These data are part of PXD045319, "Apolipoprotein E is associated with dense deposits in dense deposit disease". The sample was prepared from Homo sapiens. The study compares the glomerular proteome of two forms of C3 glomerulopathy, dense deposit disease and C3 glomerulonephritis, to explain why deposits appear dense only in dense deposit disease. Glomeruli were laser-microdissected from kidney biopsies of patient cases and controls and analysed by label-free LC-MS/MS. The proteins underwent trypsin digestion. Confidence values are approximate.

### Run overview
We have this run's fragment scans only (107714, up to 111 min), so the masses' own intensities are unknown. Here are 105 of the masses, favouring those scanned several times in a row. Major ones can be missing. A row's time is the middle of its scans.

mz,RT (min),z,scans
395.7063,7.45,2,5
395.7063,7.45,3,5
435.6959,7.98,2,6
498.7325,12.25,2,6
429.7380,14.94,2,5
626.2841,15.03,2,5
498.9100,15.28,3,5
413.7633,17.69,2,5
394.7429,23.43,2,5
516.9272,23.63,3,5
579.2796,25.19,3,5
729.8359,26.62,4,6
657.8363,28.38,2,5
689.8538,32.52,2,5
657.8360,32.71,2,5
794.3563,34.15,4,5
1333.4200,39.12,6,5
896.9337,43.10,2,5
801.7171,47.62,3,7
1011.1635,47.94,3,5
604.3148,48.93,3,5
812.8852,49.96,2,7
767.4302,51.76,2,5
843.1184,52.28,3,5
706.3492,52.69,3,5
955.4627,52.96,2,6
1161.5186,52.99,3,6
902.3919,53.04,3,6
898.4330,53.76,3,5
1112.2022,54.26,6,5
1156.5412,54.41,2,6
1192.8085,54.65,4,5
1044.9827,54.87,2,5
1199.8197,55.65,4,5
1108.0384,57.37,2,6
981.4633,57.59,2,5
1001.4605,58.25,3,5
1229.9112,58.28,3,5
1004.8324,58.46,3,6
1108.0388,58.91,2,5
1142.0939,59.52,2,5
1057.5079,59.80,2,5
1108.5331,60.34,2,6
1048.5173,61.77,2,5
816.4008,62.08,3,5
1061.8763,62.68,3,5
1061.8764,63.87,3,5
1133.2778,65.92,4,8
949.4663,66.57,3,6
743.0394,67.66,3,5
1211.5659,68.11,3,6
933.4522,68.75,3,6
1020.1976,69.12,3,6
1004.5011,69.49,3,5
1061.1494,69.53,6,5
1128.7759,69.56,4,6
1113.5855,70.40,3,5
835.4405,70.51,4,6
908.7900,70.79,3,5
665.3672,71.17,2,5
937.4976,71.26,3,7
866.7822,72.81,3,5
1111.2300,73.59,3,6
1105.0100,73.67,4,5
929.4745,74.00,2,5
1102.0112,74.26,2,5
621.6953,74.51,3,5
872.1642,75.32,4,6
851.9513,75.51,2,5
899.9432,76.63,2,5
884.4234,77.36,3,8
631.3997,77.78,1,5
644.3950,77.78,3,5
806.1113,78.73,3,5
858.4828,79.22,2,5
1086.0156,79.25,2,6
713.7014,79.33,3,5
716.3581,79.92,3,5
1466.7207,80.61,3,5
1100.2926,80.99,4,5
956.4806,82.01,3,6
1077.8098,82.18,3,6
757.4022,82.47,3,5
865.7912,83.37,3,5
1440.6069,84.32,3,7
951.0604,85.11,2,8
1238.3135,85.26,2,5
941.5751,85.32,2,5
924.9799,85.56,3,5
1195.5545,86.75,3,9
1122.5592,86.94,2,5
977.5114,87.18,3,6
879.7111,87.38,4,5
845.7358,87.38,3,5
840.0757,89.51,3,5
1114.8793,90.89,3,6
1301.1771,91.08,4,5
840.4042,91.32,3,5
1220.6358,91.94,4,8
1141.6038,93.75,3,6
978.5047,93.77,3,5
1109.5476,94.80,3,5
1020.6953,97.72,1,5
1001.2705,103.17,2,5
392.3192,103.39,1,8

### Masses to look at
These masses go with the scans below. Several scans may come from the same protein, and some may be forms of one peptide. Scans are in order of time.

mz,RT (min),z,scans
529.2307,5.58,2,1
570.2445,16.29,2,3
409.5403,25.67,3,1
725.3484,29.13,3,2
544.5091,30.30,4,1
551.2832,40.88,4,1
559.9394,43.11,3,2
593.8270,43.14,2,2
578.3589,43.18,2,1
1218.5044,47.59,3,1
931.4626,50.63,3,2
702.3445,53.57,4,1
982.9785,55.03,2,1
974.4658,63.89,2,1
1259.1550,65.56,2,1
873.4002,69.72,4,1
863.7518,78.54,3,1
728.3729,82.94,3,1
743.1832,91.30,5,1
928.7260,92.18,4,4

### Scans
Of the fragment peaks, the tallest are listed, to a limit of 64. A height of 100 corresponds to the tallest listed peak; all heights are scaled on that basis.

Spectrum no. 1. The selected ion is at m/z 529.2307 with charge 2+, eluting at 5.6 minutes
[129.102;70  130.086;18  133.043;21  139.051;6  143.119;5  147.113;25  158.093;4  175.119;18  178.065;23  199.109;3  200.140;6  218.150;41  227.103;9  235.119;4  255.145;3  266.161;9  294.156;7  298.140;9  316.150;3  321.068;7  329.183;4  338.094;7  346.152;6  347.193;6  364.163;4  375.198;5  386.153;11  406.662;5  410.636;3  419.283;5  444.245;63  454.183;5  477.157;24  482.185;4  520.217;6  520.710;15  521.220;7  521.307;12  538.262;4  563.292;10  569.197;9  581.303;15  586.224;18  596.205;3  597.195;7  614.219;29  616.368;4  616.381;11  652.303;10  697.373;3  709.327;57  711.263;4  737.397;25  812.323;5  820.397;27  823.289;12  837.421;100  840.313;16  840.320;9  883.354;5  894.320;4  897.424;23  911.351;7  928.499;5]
Fragment annotation: y1 +K (147.113) | y2 +A (218.150) | y3 +E (347.193) | y4 +P (444.245) | y5 +H (581.303) | y6 +K[+27.9949] (737.397) | y7 +C[+57.0215] (897.424) | b2 +C[+57.0215]C[+57.0215] (321.068) | b3 +K[+27.9949] (477.157) | b4 +H (614.219) | b5 +P (711.263) | b6 +E (840.313) | b7 +A (911.351) | y1-H2O (129.102) | y1-NH3 (130.086) | y2-H2O (200.140) | y3-H2O (329.183) | y5-H2O (563.292) | b4-H2O (596.205) | b4-NH3 (597.195) | b6-NH3 (823.289) | b7-NH3 (894.320) | a1 (133.043) | a4 (586.224) | a6 (812.323) | a7 (883.354) | internal PE-CO (199.109) | internal PE (227.103) | internal HP (235.119) | internal K[+27.9949]H-CO (266.161) | internal K[+27.9949]H (294.156) | internal PEA (298.140) | internal HPE-H2O (346.152) | internal HPE (364.163)
Call: C[+57.0215]C[+57.0215]K[+27.9949]HPEAK
How sure: strong
Protein: Albumin (ALB, P02768)

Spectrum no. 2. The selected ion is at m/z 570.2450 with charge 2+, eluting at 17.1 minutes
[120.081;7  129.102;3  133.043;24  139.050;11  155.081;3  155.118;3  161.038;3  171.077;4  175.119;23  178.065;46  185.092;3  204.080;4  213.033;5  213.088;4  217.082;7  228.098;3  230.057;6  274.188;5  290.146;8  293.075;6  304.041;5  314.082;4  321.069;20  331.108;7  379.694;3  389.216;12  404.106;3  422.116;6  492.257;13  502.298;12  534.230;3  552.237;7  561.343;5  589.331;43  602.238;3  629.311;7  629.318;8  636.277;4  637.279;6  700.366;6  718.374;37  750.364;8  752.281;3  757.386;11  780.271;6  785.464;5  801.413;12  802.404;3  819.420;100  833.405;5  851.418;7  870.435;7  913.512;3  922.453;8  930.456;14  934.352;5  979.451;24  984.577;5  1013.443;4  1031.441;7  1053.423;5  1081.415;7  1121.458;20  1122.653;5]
Fragment annotation: y1 +R (175.119) | y2 +N[+0.9840] (290.146) | y3 +V (389.216) | y4 +L (502.298) | y5 +S (589.331) | y6 +E (718.374) | y7 +T (819.420) | y8 +C[+57.0215] (979.451) | b2 +C[+57.0215]C[+57.0215] (321.069) | b3 +T (422.116) | y6-H2O (700.366) | y7-H2O (801.413) | b3-H2O (404.106) | a1 (133.043) | a2 (293.075) | internal ES (217.082)
Call: C[+57.0215]C[+57.0215]TESLVN[+0.9840]R
How sure: very strong
Protein: Albumin (ALB, P02768)

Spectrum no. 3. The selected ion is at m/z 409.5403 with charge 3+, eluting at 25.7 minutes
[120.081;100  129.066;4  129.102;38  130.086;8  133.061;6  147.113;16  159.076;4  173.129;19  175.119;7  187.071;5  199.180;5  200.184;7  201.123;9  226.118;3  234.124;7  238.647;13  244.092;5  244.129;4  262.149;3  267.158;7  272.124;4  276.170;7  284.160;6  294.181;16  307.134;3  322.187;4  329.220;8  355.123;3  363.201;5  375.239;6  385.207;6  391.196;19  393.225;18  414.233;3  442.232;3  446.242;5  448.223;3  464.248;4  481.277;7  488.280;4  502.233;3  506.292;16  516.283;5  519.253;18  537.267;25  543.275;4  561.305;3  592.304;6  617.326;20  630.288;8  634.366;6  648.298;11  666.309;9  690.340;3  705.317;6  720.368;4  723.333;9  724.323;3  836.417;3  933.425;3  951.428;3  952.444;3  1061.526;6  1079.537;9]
Fragment annotation: y1 +K (147.113) | y2 +F (294.181) | y4 +EN (537.267) | y5 +E (666.309) | y6 +G (723.333) | y7 +L (836.417) | y8 +D (951.428) | y9 +K (1079.537) | b2 +FK (276.170) | b3 +D (391.196) | b5 +LG (561.305) | b6 +E (690.340) | b8 +EN (933.425) | y1-H2O (129.102) | y1-NH3 (130.086) | y4-H2O (519.253) | y5-H2O (648.298) | y6-H2O (705.317) | y9-H2O (1061.526) | b4-NH3++ (244.129) | a3 (363.201) | internal GE-CO (159.076) | internal GE (187.071) | internal EN (244.092) | internal KDLG (414.233) | Imm-F (120.081)
Call: FKDLGEENFK
How sure: very strong
Protein: Albumin (ALB, P02768)

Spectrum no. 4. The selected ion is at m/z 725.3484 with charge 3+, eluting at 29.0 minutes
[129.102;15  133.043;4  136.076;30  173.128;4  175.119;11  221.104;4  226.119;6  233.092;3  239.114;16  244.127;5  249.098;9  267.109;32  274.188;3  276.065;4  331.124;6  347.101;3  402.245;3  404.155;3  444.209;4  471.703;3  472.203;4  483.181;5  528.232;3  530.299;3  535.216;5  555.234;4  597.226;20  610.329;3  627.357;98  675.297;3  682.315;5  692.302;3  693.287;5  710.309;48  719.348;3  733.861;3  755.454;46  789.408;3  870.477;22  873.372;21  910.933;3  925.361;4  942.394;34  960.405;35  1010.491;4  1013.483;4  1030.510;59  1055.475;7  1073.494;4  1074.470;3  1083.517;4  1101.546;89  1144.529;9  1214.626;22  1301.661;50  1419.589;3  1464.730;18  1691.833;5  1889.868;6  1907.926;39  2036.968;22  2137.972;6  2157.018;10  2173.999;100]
Fragment annotation: y1 +R (175.119) | y2 +V (274.188) | y3 +Q (402.245) | y4 +Q (530.299) | y5 +P (627.357) | y6 +K (755.454) | y7 +D (870.477) | y8 +C[+57.0215] (1030.510) | y9 +A (1101.546) | y10 +I (1214.626) | y11 +S (1301.661) | y12 +Y (1464.730) | y13++ +L (789.408) | y16 +SEN (1907.926) | y17 +E (2036.968) | b2 +HE (267.109) | b4 +SE (483.181) | b5 +N (597.226) | b6 +L (710.309) | b7 +Y (873.372) | b8 +S (960.405) | b9 +I (1073.494) | b10 +A (1144.529) | b12 +C[+57.0215]D (1419.589) | y5-NH3 (610.329) | y8-NH3 (1013.483) | b2-H2O (249.098) | b4-H2O++ (233.092) | b6-H2O (692.302) | b6-NH3 (693.287) | b8-H2O (942.394) | b8-H2O++ (471.703) | b9-H2O (1055.475) | a2 (239.114) | a6 (682.315) | prec-H2O+++ (719.348) | internal PQ (226.119) | internal DK (244.127) | internal C[+57.0215]D (276.065) | internal SEN (331.124) | internal AC[+57.0215]D (347.101) | internal SENL (444.209) | Imm-C(cam) (133.043) | Imm-Y (136.076) | b8-H2O++ M+1 (472.203)
Call: HESENLYSIAC[+57.0215]DKPQQVR
How sure: very strong
Protein: Collagen alpha-2(VI) chain (COL6A2, P12110)

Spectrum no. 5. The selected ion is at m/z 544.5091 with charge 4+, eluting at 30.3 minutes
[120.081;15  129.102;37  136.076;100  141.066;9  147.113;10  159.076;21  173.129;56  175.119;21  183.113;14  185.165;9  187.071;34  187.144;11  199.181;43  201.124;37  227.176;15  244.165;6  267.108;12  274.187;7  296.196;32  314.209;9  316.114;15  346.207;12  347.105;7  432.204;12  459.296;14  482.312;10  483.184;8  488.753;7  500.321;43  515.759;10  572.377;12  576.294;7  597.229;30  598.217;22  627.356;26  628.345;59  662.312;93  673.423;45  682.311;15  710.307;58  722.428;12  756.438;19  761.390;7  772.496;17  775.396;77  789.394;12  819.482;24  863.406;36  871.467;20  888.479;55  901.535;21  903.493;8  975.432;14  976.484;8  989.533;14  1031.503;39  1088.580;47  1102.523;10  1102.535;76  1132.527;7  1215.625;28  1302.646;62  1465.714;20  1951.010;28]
Relative to scan 4, the neutral mass is about 0.98 Da heavier. Shared peaks include scan 4's b2, b4, b5, b6, y1 and y2. Shifted by that mass: scan 4's y5 to 628.345, y6 to 756.438, y7 to 871.467, y8 to 1031.503, y9 to 1102.535.
Fragment annotation: y1 +R (175.119) | y2 +V (274.187) | y5 +PQQ[+0.9840] (628.345) | y6 +K (756.438) | y7 +D (871.467) | y8 +C[+57.0215] (1031.503) | y9 +A (1102.535) | y10 +I (1215.625) | y11 +S (1302.646) | y12 +Y (1465.714) | b2 +HE (267.108) | b4 +SE (483.184) | b5 +N (597.229) | b6 +L (710.307) | internal AC[+57.0215]D (347.105) | Imm-Y (136.076)
Call: HESENLYSIAC[+57.0215]DKPQQ[+0.9840]VR
How sure: weak
Other candidates: HESENLYSIAC[+57.0215]DKPQ[+0.9840]QVR (weak)
Protein: Collagen alpha-2(VI) chain (COL6A2, P12110)

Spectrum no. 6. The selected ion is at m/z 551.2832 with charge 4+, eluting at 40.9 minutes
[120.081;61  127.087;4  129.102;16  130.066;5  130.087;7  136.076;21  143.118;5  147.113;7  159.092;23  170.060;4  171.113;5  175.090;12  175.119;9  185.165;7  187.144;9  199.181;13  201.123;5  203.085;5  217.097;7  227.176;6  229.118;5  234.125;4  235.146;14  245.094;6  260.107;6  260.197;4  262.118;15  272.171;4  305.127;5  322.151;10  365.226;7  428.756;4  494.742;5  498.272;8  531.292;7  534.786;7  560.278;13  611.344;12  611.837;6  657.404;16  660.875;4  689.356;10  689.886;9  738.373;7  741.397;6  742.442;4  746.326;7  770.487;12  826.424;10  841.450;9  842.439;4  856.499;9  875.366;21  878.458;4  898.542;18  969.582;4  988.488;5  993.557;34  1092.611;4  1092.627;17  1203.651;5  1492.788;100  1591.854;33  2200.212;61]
Fragment annotation: y1 +R (175.119) | y2 +P (272.171) | y7 (856.499) | y7++ (428.756) | y8 +H (993.557) | y9 +V (1092.627) | y10++ +E (611.344) | y11++ +V (660.875) | y13 +DG (1492.788) | y13+++ (498.272) | y14 +V (1591.854) | y14+++ (531.292) | b2 +FN (262.118) | y10-H2O (1203.651) | y13-NH3++ (738.373) | b2-NH3 (245.094) | a2 (234.125) | internal VE-CO (201.123) | internal VE (229.118) | Imm-F (120.081) | Imm-Y (136.076) | Imm-K(ac) (143.118) | Imm-W (159.092)
Call: FNWYVDGVEVHNAKTK[+42.0106]PR
How sure: weak
Other candidates: FNWYVDGVEVHNAK[+42.0106]TKPR (weak)
Protein: Immunoglobulin gamma-1 heavy chain (P0DOX5) (or a close relative)

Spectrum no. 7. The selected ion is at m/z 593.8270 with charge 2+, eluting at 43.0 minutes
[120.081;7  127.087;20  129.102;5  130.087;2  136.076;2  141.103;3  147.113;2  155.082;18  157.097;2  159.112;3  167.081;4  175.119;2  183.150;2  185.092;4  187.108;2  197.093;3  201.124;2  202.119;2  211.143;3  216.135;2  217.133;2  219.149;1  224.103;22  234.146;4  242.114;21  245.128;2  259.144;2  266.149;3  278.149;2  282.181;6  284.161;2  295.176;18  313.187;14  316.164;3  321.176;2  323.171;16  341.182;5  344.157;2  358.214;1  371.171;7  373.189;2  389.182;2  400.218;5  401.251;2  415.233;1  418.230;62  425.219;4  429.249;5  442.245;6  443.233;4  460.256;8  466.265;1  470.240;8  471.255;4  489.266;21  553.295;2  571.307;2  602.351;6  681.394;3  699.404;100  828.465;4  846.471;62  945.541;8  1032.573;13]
Fragment annotation: y1 +K (147.113) | y2 +S (234.146) | y3 +S (321.176) | y4 +P (418.230) | y5 +A (489.266) | y6 +L (602.351) | y7 +P (699.404) | y8 +F (846.471) | y9 +V (945.541) | y10 +S (1032.573) | b2 +GP (155.082) | b3 +S (242.114) | b4 +V (341.182) | y1-H2O (129.102) | y1-NH3 (130.087) | y2-H2O (216.135) | y4-H2O (400.218) | y5-H2O (471.255) | y7-H2O (681.394) | y8-H2O (828.465) | b3-H2O (224.103) | b4-H2O (323.171) | b5-H2O (470.240) | a2 (127.087) | a4 (313.187) | internal PS-CO (157.097) | internal SV-CO (159.112) | internal PS-H2O (167.081) | internal PL-CO (183.150) | internal PS (185.092) | internal SV (187.108) | internal PL (211.143) | internal FP-CO (217.133) | internal FP (245.128) | internal PSV-H2O (266.149) | internal PLA (282.181) | internal PSV (284.161) | internal FPL (358.214) | internal FPLA (429.249) | internal PLAPS (466.265) | internal PLAPSS (553.295) | Imm-F (120.081)
Call: GPSVFPLAPSSK
How sure: very strong
Protein: Immunoglobulin gamma-1 heavy chain (P0DOX5) (or a close relative)

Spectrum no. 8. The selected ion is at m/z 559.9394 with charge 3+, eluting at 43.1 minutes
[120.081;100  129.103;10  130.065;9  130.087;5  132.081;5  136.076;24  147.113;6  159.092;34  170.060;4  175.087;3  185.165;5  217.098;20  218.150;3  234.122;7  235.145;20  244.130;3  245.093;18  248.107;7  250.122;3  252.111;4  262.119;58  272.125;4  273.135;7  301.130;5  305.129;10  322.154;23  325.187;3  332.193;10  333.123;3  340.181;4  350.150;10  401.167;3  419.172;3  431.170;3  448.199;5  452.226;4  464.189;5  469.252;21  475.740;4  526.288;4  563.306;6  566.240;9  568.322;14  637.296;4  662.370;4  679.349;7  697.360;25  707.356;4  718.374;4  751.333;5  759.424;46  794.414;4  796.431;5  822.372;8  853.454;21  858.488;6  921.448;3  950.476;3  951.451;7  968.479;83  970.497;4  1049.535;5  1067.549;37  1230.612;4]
Fragment annotation: y1 +K (147.113) | y2 +A (218.150) | y3 +N (332.193) | y4 +H (469.252) | y5 +V (568.322) | y6 +E (697.360) | y7 +V (796.431) | y8 +G (853.454) | y9 +D (968.479) | y10 +V (1067.549) | y11 +Y (1230.612) | b2 +FN (262.119) | b3 +W (448.199) | y1-H2O (129.103) | y1-NH3 (130.087) | y4-NH3 (452.226) | y6-H2O (679.349) | y6-H2O++ (340.181) | y9-H2O (950.476) | y9-NH3 (951.451) | y9-H2O++ (475.740) | y10-H2O (1049.535) | b2-NH3 (245.093) | b3-NH3 (431.170) | a2 (234.122) | internal HN (252.111) | internal VDG (272.125) | internal NW-CO (273.135) | internal NW (301.130) | internal WY-CO (322.154) | internal WY (350.150) | internal DGVE (401.167) | Imm-F (120.081) | Imm-Y (136.076) | Imm-W (159.092)
Call: FNWYVDGVEVHNAK
How sure: very strong
Protein: Immunoglobulin gamma-1 heavy chain (P0DOX5) (or a close relative)

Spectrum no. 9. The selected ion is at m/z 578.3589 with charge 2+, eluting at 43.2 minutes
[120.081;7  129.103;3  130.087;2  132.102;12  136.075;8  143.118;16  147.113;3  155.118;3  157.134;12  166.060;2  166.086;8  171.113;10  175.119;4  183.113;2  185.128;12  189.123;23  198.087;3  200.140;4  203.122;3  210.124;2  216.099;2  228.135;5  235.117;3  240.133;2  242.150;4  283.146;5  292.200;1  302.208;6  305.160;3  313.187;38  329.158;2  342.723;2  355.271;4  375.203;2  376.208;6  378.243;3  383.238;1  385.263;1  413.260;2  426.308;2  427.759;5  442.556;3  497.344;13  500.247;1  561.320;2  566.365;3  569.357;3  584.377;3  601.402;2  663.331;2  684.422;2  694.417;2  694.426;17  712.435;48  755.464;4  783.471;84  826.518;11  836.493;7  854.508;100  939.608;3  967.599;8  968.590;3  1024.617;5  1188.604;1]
Fragment annotation: y1 +L (132.102) | y2 +G (189.123) | y3 +L (302.208) | b3 +K[+14.0157]LV (355.271) | b4 +A (426.308) | b5 +A (497.344) | b6 +S (584.377) | b7 +Q (712.435) | b8 +A (783.471) | b9 +A (854.508) | b9++ (427.759) | b10 +L (967.599) | b11 +G (1024.617) | y2-H2O (171.113) | b6-H2O (566.365) | b7-H2O (694.426) | b8-H2O++ (383.238) | b9-H2O (836.493) | a9 (826.518) | prec-H2O++ (569.357) | internal AL-CO (157.134) | internal AL (185.128) | internal SQ-H2O (198.087) | internal SQ (216.099) | internal VAA (242.150) | internal AALG (313.187)
Call: K[+14.0157]LVAASQAALGL
How sure: strong
Protein: Albumin (ALB, P02768)

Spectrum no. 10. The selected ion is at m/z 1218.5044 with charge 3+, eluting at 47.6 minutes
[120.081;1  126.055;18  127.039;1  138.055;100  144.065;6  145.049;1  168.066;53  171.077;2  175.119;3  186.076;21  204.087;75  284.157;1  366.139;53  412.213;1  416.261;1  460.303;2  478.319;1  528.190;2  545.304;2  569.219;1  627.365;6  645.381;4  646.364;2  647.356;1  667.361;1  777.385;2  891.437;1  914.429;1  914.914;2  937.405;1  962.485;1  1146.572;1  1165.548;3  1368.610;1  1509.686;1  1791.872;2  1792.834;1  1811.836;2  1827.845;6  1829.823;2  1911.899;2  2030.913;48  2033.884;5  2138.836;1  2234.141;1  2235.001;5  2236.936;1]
Fragment annotation: y1 +R (175.119) | y3 +QI (416.261) | y4 +E (545.304) | y5 +T (646.364) | y6 +M (777.385) | y7 +N (891.437) | y8 +A (962.485) | y10 +AL (1146.572) | b9 (937.405) | oxonium HexNAc fragment (138.055) | oxonium HexNAc fragment (144.065) | oxonium HexNAc-2H2O (168.066) | oxonium HexNAc-H2O (186.076) | oxonium HexNAc (204.087) | oxonium HexHexNAc (366.139) | oxonium Hex2HexNAc (528.190) | Y0++ (914.429) | Y0 (1827.845) | Y1 (2030.913) | Imm-F (120.081)
Call: GTFTDC[+57.0215]ALAN[+1825.6610]MTEQIR
How sure: strong
Protein: Collagen alpha-2(VI) chain (COL6A2, P12110)

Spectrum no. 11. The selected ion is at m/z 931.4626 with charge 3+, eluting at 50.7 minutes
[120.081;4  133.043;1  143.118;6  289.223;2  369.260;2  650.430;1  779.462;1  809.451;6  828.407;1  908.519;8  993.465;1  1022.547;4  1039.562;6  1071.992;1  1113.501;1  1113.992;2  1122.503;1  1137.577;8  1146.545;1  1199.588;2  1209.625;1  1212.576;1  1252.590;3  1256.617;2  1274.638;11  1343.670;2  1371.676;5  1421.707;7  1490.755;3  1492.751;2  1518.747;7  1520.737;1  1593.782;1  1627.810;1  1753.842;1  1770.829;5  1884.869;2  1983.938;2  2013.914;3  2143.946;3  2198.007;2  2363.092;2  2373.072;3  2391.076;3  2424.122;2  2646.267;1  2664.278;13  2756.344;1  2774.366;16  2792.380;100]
Fragment annotation: y2 +KK[+14.0157] (289.223) | y5 +TFL (650.430) | y6 +E (779.462) | y8 +NE (1022.547) | y9 +D (1137.577) | y10 +H (1274.638) | y11 +F (1421.707) | y12 +A (1492.751) | y13 +T (1593.782) | y16 +VMC[+57.0215] (1983.938) | y18 +VD (2198.007) | y20 +PE (2424.122) | y20++ (1212.576) | b3 +LVR (369.260) | b7 (809.451) | b8 +V (908.519) | b9 +M (1039.562) | b10 +C[+57.0215] (1199.588) | b12 +TA (1371.676) | b13 +F (1518.747) | b14++ +H (828.407) | b15 +D (1770.829) | b16 +N (1884.869) | b17 +E (2013.914) | b18++ +E (1071.992) | b19++ +T (1122.503) | b20 +F (2391.076) | b21++ +L (1252.590) | y1-H2O (143.118) | y10-H2O (1256.617) | b19-H2O++ (1113.501) | b19-NH3++ (1113.992) | b20-H2O (2373.072) | a13 (1490.755) | a20 (2363.092) | prec (2792.380) | Imm-F (120.081) | Imm-C(cam) (133.043)
Call: LVRPEVDVMC[+57.0215]TAFHDNEETFLKK[+14.0157]
How sure: weak
Other candidates: LVRPEVDVMC[+57.0215]TAFHDNEETFLK[+14.0157]K (weak)
Protein: Albumin (ALB, P02768)

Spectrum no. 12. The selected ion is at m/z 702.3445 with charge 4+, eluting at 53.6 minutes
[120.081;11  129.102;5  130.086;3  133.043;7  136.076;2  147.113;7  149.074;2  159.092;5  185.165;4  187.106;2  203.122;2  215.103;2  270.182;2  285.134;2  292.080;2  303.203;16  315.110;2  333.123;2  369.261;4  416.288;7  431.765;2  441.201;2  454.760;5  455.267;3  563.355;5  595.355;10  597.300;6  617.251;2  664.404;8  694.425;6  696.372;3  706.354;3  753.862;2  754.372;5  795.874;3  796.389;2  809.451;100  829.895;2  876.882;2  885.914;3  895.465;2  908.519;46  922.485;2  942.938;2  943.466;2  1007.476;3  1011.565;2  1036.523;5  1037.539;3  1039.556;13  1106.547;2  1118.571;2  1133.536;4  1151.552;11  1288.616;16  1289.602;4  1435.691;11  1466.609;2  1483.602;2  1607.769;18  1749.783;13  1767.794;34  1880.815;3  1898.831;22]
Fragment annotation: y1 +K (147.113) | y2 +K[+27.9949] (303.203) | y3 +L (416.288) | y4 +F (563.355) | y5 +T (664.404) | y7 +EE (922.485) | y8 +N (1036.523) | y9 +D (1151.552) | y10 +H (1288.616) | y11 +F (1435.691) | y12++ +A (753.862) | y13 +T (1607.769) | y14 +C[+57.0215] (1767.794) | y15 +M (1898.831) | b3 +LVR (369.261) | b5 +PE (595.355) | b6 +V (694.425) | b7 +D (809.451) | b8 +V (908.519) | b8++ (454.760) | b9 +M (1039.556) | b15++ (885.914) | b16++ +N (942.938) | y1-H2O (129.102) | y1-NH3 (130.086) | y9-H2O (1133.536) | y13-NH3++ (795.874) | y14-H2O (1749.783) | y15-H2O (1880.815) | a2 (185.165) | a9 (1011.565) | internal VD-CO (187.106) | internal VD (215.103) | internal LK[+27.9949] (270.182) | internal FH (285.134) | internal MC[+57.0215] (292.080) | internal C[+57.0215]TA-H2O (315.110) | internal C[+57.0215]TA (333.123) | internal PEVD (441.201) | Imm-F (120.081) | Imm-C(cam) (133.043)
Call: LVRPEVDVMC[+57.0215]TAFHDNEETFLK[+27.9949]K
How sure: strong
Protein: Albumin (ALB, P02768)

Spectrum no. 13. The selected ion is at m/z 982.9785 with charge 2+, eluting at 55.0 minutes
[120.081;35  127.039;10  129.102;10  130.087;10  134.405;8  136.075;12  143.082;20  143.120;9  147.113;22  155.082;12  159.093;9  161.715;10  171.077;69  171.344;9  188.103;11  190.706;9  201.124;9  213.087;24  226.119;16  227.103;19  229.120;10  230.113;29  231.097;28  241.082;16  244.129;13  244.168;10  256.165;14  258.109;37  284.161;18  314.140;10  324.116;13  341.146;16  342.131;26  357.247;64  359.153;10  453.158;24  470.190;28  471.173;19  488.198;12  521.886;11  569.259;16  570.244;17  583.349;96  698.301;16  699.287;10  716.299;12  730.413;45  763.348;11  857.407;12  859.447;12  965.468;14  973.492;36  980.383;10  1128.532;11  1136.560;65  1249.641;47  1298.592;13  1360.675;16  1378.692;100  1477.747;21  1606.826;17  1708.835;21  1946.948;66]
Fragment annotation: y1 +K (147.113) | y3 +PI (357.247) | y5 +PE (583.349) | y6 +F (730.413) | y7 +E (859.447) | y8 +N (973.492) | y9 +Y (1136.560) | y10 +L (1249.641) | y11 +E (1378.692) | y12 +V (1477.747) | y13 +E (1606.826) | b2 +QE (258.109) | b3 +T (359.153) | b4 +E (488.198) | b6 +VE (716.299) | y1-H2O (129.102) | y1-NH3 (130.087) | y11-H2O (1360.675) | b2-NH3 (241.082) | b3-H2O (341.146) | b3-NH3 (342.131) | b4-H2O (470.190) | b4-NH3 (471.173) | b5-H2O (569.259) | b5-NH3 (570.244) | b6-H2O (698.301) | b6-NH3 (699.287) | a2 (230.113) | internal EV-CO (201.124) | internal ET-H2O (213.087) | internal PE (227.103) | internal EV (229.120) | internal ET (231.097) | Imm-F (120.081) | Imm-Y (136.075)
Call: QETEVELYNEFPEPIK
How sure: very strong
Protein: Ras-related protein Rab-7a (RAB7A, P51149)

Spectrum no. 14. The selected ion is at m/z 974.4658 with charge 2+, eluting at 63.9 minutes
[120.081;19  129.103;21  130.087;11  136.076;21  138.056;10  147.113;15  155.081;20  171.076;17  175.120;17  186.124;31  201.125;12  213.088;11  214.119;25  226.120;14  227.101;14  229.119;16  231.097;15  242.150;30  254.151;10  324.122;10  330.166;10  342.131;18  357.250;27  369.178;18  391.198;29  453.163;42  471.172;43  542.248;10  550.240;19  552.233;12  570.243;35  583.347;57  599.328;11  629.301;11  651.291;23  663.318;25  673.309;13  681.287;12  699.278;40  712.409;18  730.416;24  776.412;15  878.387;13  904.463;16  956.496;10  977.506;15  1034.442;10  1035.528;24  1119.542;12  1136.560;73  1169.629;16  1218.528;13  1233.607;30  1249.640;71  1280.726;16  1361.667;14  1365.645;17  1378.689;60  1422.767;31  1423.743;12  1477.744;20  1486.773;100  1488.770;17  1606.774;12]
Compared with scan 13, the neutral mass is about 17.03 Da lighter. Shared peaks include scan 13's y1, y3, y5, y6, y9, y10, y11 and y12. Moved by the same mass: that scan's b3 to 342.131, b4 to 471.172, b6 to 699.278.
Fragment annotation: y1 +K (147.113) | y3 +PI (357.250) | y5 +PE (583.347) | y6 +F (730.416) | y9 +YNE (1136.560) | y10 +L (1249.640) | y11 +E (1378.689) | y12 +V (1477.744) | y13 +E (1606.774) | b3 +[-17.0265]-QET (342.131) | b4 +E (471.172) | b5 +V (570.243) | b6 +E (699.278) | b10 (1218.528) | y1-H2O (129.103) | y1-NH3 (130.087) | y6-H2O (712.409) | y9-NH3 (1119.542) | y11-NH3 (1361.667) | b3-H2O (324.122) | b4-H2O (453.163) | b5-H2O (552.233) | a2 (213.088) | a5 (542.248) | internal EV-CO (201.125) | internal PE (227.101) | internal EV (229.119) | internal ET (231.097) | internal TEV (330.166) | internal LYN (391.198) | Imm-F (120.081) | Imm-Y (136.076)
Call: [-17.0265]-QETEVELYNEFPEPIK
How sure: very strong
Protein: Ras-related protein Rab-7a (RAB7A, P51149)

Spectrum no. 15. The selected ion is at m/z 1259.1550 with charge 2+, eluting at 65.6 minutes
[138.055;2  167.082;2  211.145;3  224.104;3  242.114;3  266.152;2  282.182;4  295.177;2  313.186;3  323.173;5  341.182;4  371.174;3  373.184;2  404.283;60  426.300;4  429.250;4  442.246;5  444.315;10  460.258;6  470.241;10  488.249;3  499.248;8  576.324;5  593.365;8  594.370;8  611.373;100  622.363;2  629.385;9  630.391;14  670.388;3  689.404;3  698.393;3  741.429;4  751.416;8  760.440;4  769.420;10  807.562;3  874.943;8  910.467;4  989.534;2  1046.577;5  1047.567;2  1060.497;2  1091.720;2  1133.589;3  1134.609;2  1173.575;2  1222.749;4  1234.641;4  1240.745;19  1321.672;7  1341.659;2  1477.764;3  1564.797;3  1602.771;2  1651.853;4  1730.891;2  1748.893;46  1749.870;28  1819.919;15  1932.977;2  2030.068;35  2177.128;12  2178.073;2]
Against scan 7, this peptide measures about 1330.66 Da heavier. Shared peaks include scan 7's b3 and b4. Shifted by that mass: that scan's y1 to 1477.764 (y15 here), y2 to 1564.797 (y16 here), y3 to 1651.853 (y17 here), y4 to 1748.893 (y18 here), y5 to 1819.919 (y19 here).
Fragment annotation: y5 (576.324) | y6 +L (689.404) | y7 +A (760.440) | y10 +GTA (989.534) | y11 +G (1046.577) | y12 +S (1133.589) | y13 +T (1234.641) | y14 +S (1321.672) | y15 +K[+27.9949] (1477.764) | y16 +S (1564.797) | y17 +S (1651.853) | y18 +P (1748.893) | y18++ (874.943) | y19 +A (1819.919) | y19++ (910.467) | y20 +L (1932.977) | y21 +P (2030.068) | y22 +F (2177.128) | b3 +GPS (242.114) | b4 +V (341.182) | b5 +F (488.249) | b7 +PL (698.393) | b8 +A (769.420) | y18-H2O (1730.891) | b3-H2O (224.104) | b4-H2O (323.173) | b5-H2O (470.241) | b8-H2O (751.416) | a4 (313.186) | a5 (460.258) | a7 (670.388) | a8 (741.429) | internal PLA (282.182) | internal FPLA (429.250)
Call: GPSVFPLAPSSK[+27.9949]STSGGTAALGC[+57.0215]LVK
How sure: strong
Protein: Immunoglobulin gamma-1 heavy chain (P0DOX5) (or a close relative)

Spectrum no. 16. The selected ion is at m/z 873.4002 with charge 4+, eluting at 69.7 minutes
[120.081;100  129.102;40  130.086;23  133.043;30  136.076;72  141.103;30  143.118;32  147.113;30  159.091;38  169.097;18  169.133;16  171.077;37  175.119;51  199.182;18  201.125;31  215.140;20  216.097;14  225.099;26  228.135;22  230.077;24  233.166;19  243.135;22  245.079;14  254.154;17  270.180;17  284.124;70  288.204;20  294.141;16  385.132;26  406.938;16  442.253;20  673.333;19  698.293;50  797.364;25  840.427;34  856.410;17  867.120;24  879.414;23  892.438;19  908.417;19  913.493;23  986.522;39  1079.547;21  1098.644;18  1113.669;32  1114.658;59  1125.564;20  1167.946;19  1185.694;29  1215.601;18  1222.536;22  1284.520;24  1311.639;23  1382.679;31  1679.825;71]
Fragment annotation: y1 +K (147.113) | y7 (879.414) | y9 +FV (1125.564) | y11 +AD (1311.639) | y12 +A (1382.679) | y15 +PSL (1679.825) | y15++ (840.427) | b2 +SH (225.099) | b3 +C[+57.0215] (385.132) | b6 +IAE (698.293) | b7 +V (797.364) | b11 (1284.520) | y1-H2O (129.102) | y1-NH3 (130.086) | internal PAD (284.124) | Imm-F (120.081) | Imm-C(cam) (133.043)
Call: SHC[+57.0215]IAEVENDEMPADLPSLAADFVESK[+14.0157]DVC[+57.0215]K
How sure: very weak
Other candidates: SHC[+57.0215]IAEVENDEMPADLPSLAADFVE[+14.0157]SKDVC[+57.0215]K (very weak); SHC[+57.0215]IAEVENDEMPADLPSLAADFVESKD[+14.0157]VC[+57.0215]K (very weak)
Protein: Albumin (ALB, P02768), if the peptide is right

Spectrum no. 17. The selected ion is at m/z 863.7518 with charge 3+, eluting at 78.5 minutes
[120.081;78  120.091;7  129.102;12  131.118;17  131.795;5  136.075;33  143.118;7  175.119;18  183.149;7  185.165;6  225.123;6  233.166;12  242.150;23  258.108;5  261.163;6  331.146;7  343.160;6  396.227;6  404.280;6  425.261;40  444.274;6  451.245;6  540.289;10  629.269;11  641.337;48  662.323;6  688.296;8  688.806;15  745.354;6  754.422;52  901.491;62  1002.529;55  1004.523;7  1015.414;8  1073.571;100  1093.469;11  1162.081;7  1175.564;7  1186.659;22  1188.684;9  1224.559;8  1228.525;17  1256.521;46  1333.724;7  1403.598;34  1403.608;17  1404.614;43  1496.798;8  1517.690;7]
Fragment annotation: y1 +R (175.119) | y3 +HI (425.261) | y4 +D (540.289) | y5 +T (641.337) | y6 +I (754.422) | y7 +F (901.491) | y7++ (451.245) | y8 +T (1002.529) | y9 +A (1073.571) | y10 +I (1186.659) | y11 +F (1333.724) | y12 +Y (1496.798) | b2 +LQ (242.150) | b9 (1093.469) | b10 +Y (1256.521) | b11 +F (1403.598) | b2-NH3 (225.123) | b6-H2O (688.296) | a10 (1228.525) | internal QE (258.108) | Imm-F (120.081) | Imm-Y (136.075)
Call: LQEGYDHSYYFIATFITDHIR
How sure: very strong
Protein: S-formylglutathione hydrolase (ESD, P10768)

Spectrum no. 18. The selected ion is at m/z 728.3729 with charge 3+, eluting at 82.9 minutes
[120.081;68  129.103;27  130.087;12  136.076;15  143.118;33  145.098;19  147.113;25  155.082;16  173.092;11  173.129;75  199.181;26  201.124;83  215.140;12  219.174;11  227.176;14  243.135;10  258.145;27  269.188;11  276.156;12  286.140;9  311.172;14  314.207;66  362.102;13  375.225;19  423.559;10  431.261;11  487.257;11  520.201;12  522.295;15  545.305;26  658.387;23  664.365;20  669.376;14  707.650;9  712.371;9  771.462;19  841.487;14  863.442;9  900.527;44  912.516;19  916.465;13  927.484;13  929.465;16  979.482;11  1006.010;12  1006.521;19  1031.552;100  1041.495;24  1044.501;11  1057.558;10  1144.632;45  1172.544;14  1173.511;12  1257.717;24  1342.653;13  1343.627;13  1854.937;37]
Fragment annotation: y1 +K (147.113) | y2 +E (276.156) | y3 +V (375.225) | y4 +F (522.295) | y6 +AA (664.365) | y9 +DDF (1041.495) | y10 +M (1172.544) | y12 +AV (1342.653) | y17++ (1006.010) | b2 +AT (173.092) | b7 (841.487) | b8 +A (912.516) | y1-H2O (129.103) | y1-NH3 (130.087) | y2-H2O (258.145) | b2-H2O (155.082) | a2 (145.098) | internal MDD (362.102) | Imm-F (120.081) | Imm-K(ac) (143.118) | y17++ M+1 (1006.521)
Call: ATKEQLK[+42.0106]AVMDDFAAFVEK
How sure: weak
Other candidates: ATK[+42.0106]EQLKAVMDDFAAFVEK (very weak)
Protein: Albumin (ALB, P02768)

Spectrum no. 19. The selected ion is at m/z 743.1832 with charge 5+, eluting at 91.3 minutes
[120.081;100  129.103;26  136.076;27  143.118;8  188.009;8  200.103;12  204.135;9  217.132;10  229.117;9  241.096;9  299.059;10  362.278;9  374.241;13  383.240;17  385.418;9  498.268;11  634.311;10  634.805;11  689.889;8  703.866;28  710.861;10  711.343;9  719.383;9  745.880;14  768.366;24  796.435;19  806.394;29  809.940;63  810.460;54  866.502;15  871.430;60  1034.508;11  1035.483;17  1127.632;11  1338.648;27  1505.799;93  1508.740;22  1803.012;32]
Fragment annotation: y3 +HVK (383.240) | y4 +D (498.268) | y7 +PFE (871.430) | b12++ (703.866) | b13 +V (1505.799) | b14++ +L (809.940) | b15++ +I (866.502) | b16 +A (1803.012) | y1-H2O (129.103) | internal AQ (200.103) | internal DL (229.117) | Imm-F (120.081) | Imm-Y (136.076)
Call: FK[+14.0157]DLGEENFKALVLIAFAQYLQQC[+57.0215]PFEDHVK
How sure: very weak
Other candidates: FKDLGEENFK[+14.0157]ALVLIAFAQYLQQC[+57.0215]PFEDHVK (very weak)
Protein: Albumin (ALB, P02768), if the peptide is right

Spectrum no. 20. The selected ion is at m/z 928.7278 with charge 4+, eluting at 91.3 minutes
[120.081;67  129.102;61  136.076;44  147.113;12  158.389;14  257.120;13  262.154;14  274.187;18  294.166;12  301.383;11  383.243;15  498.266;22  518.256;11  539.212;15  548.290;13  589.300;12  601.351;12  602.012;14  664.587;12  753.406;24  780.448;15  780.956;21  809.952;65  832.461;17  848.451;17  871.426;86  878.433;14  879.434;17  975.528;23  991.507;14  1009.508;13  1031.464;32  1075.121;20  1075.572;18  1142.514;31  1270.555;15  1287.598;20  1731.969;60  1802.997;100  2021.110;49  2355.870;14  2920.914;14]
Fragment annotation: y1 +K (147.113) | y3 +HV (383.243) | y4 +D (498.266) | y7 +PFE (871.426) | y8 +C[+57.0215] (1031.464) | y10 +QQ (1287.598) | b13++ (753.406) | b14++ +L (809.952) | b15 +I (1731.969) | b16 +A (1802.997) | b17++ +F (975.528) | b18 +A (2021.110) | y1-H2O (129.102) | y9-NH3 (1142.514) | y10-NH3 (1270.555) | Imm-F (120.081) | Imm-Y (136.076)
Call: FK[+14.0157]DLGEENFKALVLIAFAQYLQQC[+57.0215]PFEDHVK
How sure: very weak
Other candidates: FKDLGEENFK[+14.0157]ALVLIAFAQYLQQC[+57.0215]PFEDHVK (very weak)
Protein: Albumin (ALB, P02768), if the peptide is right

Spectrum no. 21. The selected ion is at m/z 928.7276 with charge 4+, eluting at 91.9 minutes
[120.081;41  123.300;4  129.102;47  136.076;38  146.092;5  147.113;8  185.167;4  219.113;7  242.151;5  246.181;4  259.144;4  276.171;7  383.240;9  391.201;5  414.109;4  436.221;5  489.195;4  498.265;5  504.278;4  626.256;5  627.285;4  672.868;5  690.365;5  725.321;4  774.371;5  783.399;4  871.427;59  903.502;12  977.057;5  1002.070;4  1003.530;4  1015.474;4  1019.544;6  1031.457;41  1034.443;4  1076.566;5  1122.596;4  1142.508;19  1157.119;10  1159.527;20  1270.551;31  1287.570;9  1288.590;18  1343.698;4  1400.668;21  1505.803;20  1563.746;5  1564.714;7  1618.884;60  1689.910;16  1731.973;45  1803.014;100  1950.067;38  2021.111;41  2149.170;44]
Compared with scan 3, the neutral mass is about 2485.28 Da heavier. Recurring here: that scan's b2, b3 and y1.
Fragment annotation: y1 +K (147.113) | y2 +V (246.181) | y3 +H (383.240) | y4 +D (498.265) | y6 +FE (774.371) | y7 +P (871.427) | y7++ (436.221) | y8 +C[+57.0215] (1031.457) | y9 +Q (1159.527) | y10 +Q (1287.570) | y11 +L (1400.668) | y12 +Y (1563.746) | b2 +FK (276.171) | b3 +D (391.201) | b4 +L (504.278) | b13 (1505.803) | b14 +L (1618.884) | b15 +I (1731.973) | b16 +A (1803.014) | b17 +F (1950.067) | b18 +A (2021.111) | b19 +Q (2149.170) | y1-H2O (129.102) | y9-NH3 (1142.508) | y10-NH3 (1270.551) | b2-NH3 (259.144) | b18-H2O++ (1002.070) | internal AF (219.113) | internal LQ (242.151) | internal PFED (489.195) | internal PFEDH (626.256) | internal PFEDHV (725.321) | Imm-F (120.081) | Imm-Y (136.076)
Call: FKDLGEENFK[+14.0157]ALVLIAFAQYLQQC[+57.0215]PFEDHVK
How sure: weak
Other candidates: FKDLGE[+14.0157]ENFKALVLIAFAQYLQQC[+57.0215]PFEDHVK (very weak); FKDLGEE[+14.0157]NFKALVLIAFAQYLQQC[+57.0215]PFEDHVK (very weak)
Protein: Albumin (ALB, P02768)

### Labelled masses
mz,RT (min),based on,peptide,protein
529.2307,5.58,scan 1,C[+57.0215]C[+57.0215]K[+27.9949]HPEAK,ALB
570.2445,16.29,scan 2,C[+57.0215]C[+57.0215]TESLVN[+0.9840]R,ALB
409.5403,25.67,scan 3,FKDLGEENFK,ALB
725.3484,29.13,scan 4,HESENLYSIAC[+57.0215]DKPQQVR,COL6A2
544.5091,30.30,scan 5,HESENLYSIAC[+57.0215]DKPQQ[+0.9840]VR (site uncertain),COL6A2
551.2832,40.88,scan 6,FNWYVDGVEVHNAKTK[+42.0106]PR (site uncertain),Immunoglobulin gamma-1 heavy chain (P0DOX5) (or a close relative)
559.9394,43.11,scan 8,FNWYVDGVEVHNAK,Immunoglobulin gamma-1 heavy chain (P0DOX5) (or a close relative)
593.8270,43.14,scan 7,GPSVFPLAPSSK,Immunoglobulin gamma-1 heavy chain (P0DOX5) (or a close relative)
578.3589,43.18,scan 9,K[+14.0157]LVAASQAALGL,ALB
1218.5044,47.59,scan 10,GTFTDC[+57.0215]ALAN[+1825.6610]MTEQIR,COL6A2
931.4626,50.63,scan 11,LVRPEVDVMC[+57.0215]TAFHDNEETFLKK[+14.0157] (site uncertain),ALB
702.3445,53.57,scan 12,LVRPEVDVMC[+57.0215]TAFHDNEETFLK[+27.9949]K,ALB
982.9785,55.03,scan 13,QETEVELYNEFPEPIK,RAB7A
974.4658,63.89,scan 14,[-17.0265]-QETEVELYNEFPEPIK,RAB7A
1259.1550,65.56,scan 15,GPSVFPLAPSSK[+27.9949]STSGGTAALGC[+57.0215]LVK,Immunoglobulin gamma-1 heavy chain (P0DOX5) (or a close relative)
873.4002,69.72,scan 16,SHC[+57.0215]IAEVENDEMPADLPSLAADFVESK[+14.0157]DVC[+57.0215]K (only a guess),"ALB, if the peptide is right"
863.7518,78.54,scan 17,LQEGYDHSYYFIATFITDHIR,ESD
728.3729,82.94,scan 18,ATKEQLK[+42.0106]AVMDDFAAFVEK (site uncertain),ALB
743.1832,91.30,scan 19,FK[+14.0157]DLGEENFKALVLIAFAQYLQQC[+57.0215]PFEDHVK (only a guess),"ALB, if the peptide is right"
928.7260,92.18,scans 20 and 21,FKDLGEENFK[+14.0157]ALVLIAFAQYLQQC[+57.0215]PFEDHVK (site uncertain),ALB

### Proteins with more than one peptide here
- Scans 1, 2, 3, 9, 11, 12, 18 and 21: 7 peptides of Albumin (ALB, P02768). These scans cover residues 35-65, 139-161, 461-468, 500-508, 563-581 and 598-609 of its 609 residues. Scans 16, 19 and 20 may belong here too.
- Scans 4, 5 and 10: 2 peptides of Collagen alpha-2(VI) chain (COL6A2, P12110). These scans cover residues 131-146 and 767-784 of its 1019 residues.
- Scans 6, 7, 8 and 15: 4 peptides of Immunoglobulin gamma-1 heavy chain (P0DOX5). These scans cover residues 124-149 and 277-294 of its 449 residues. Each could also come from a close relative.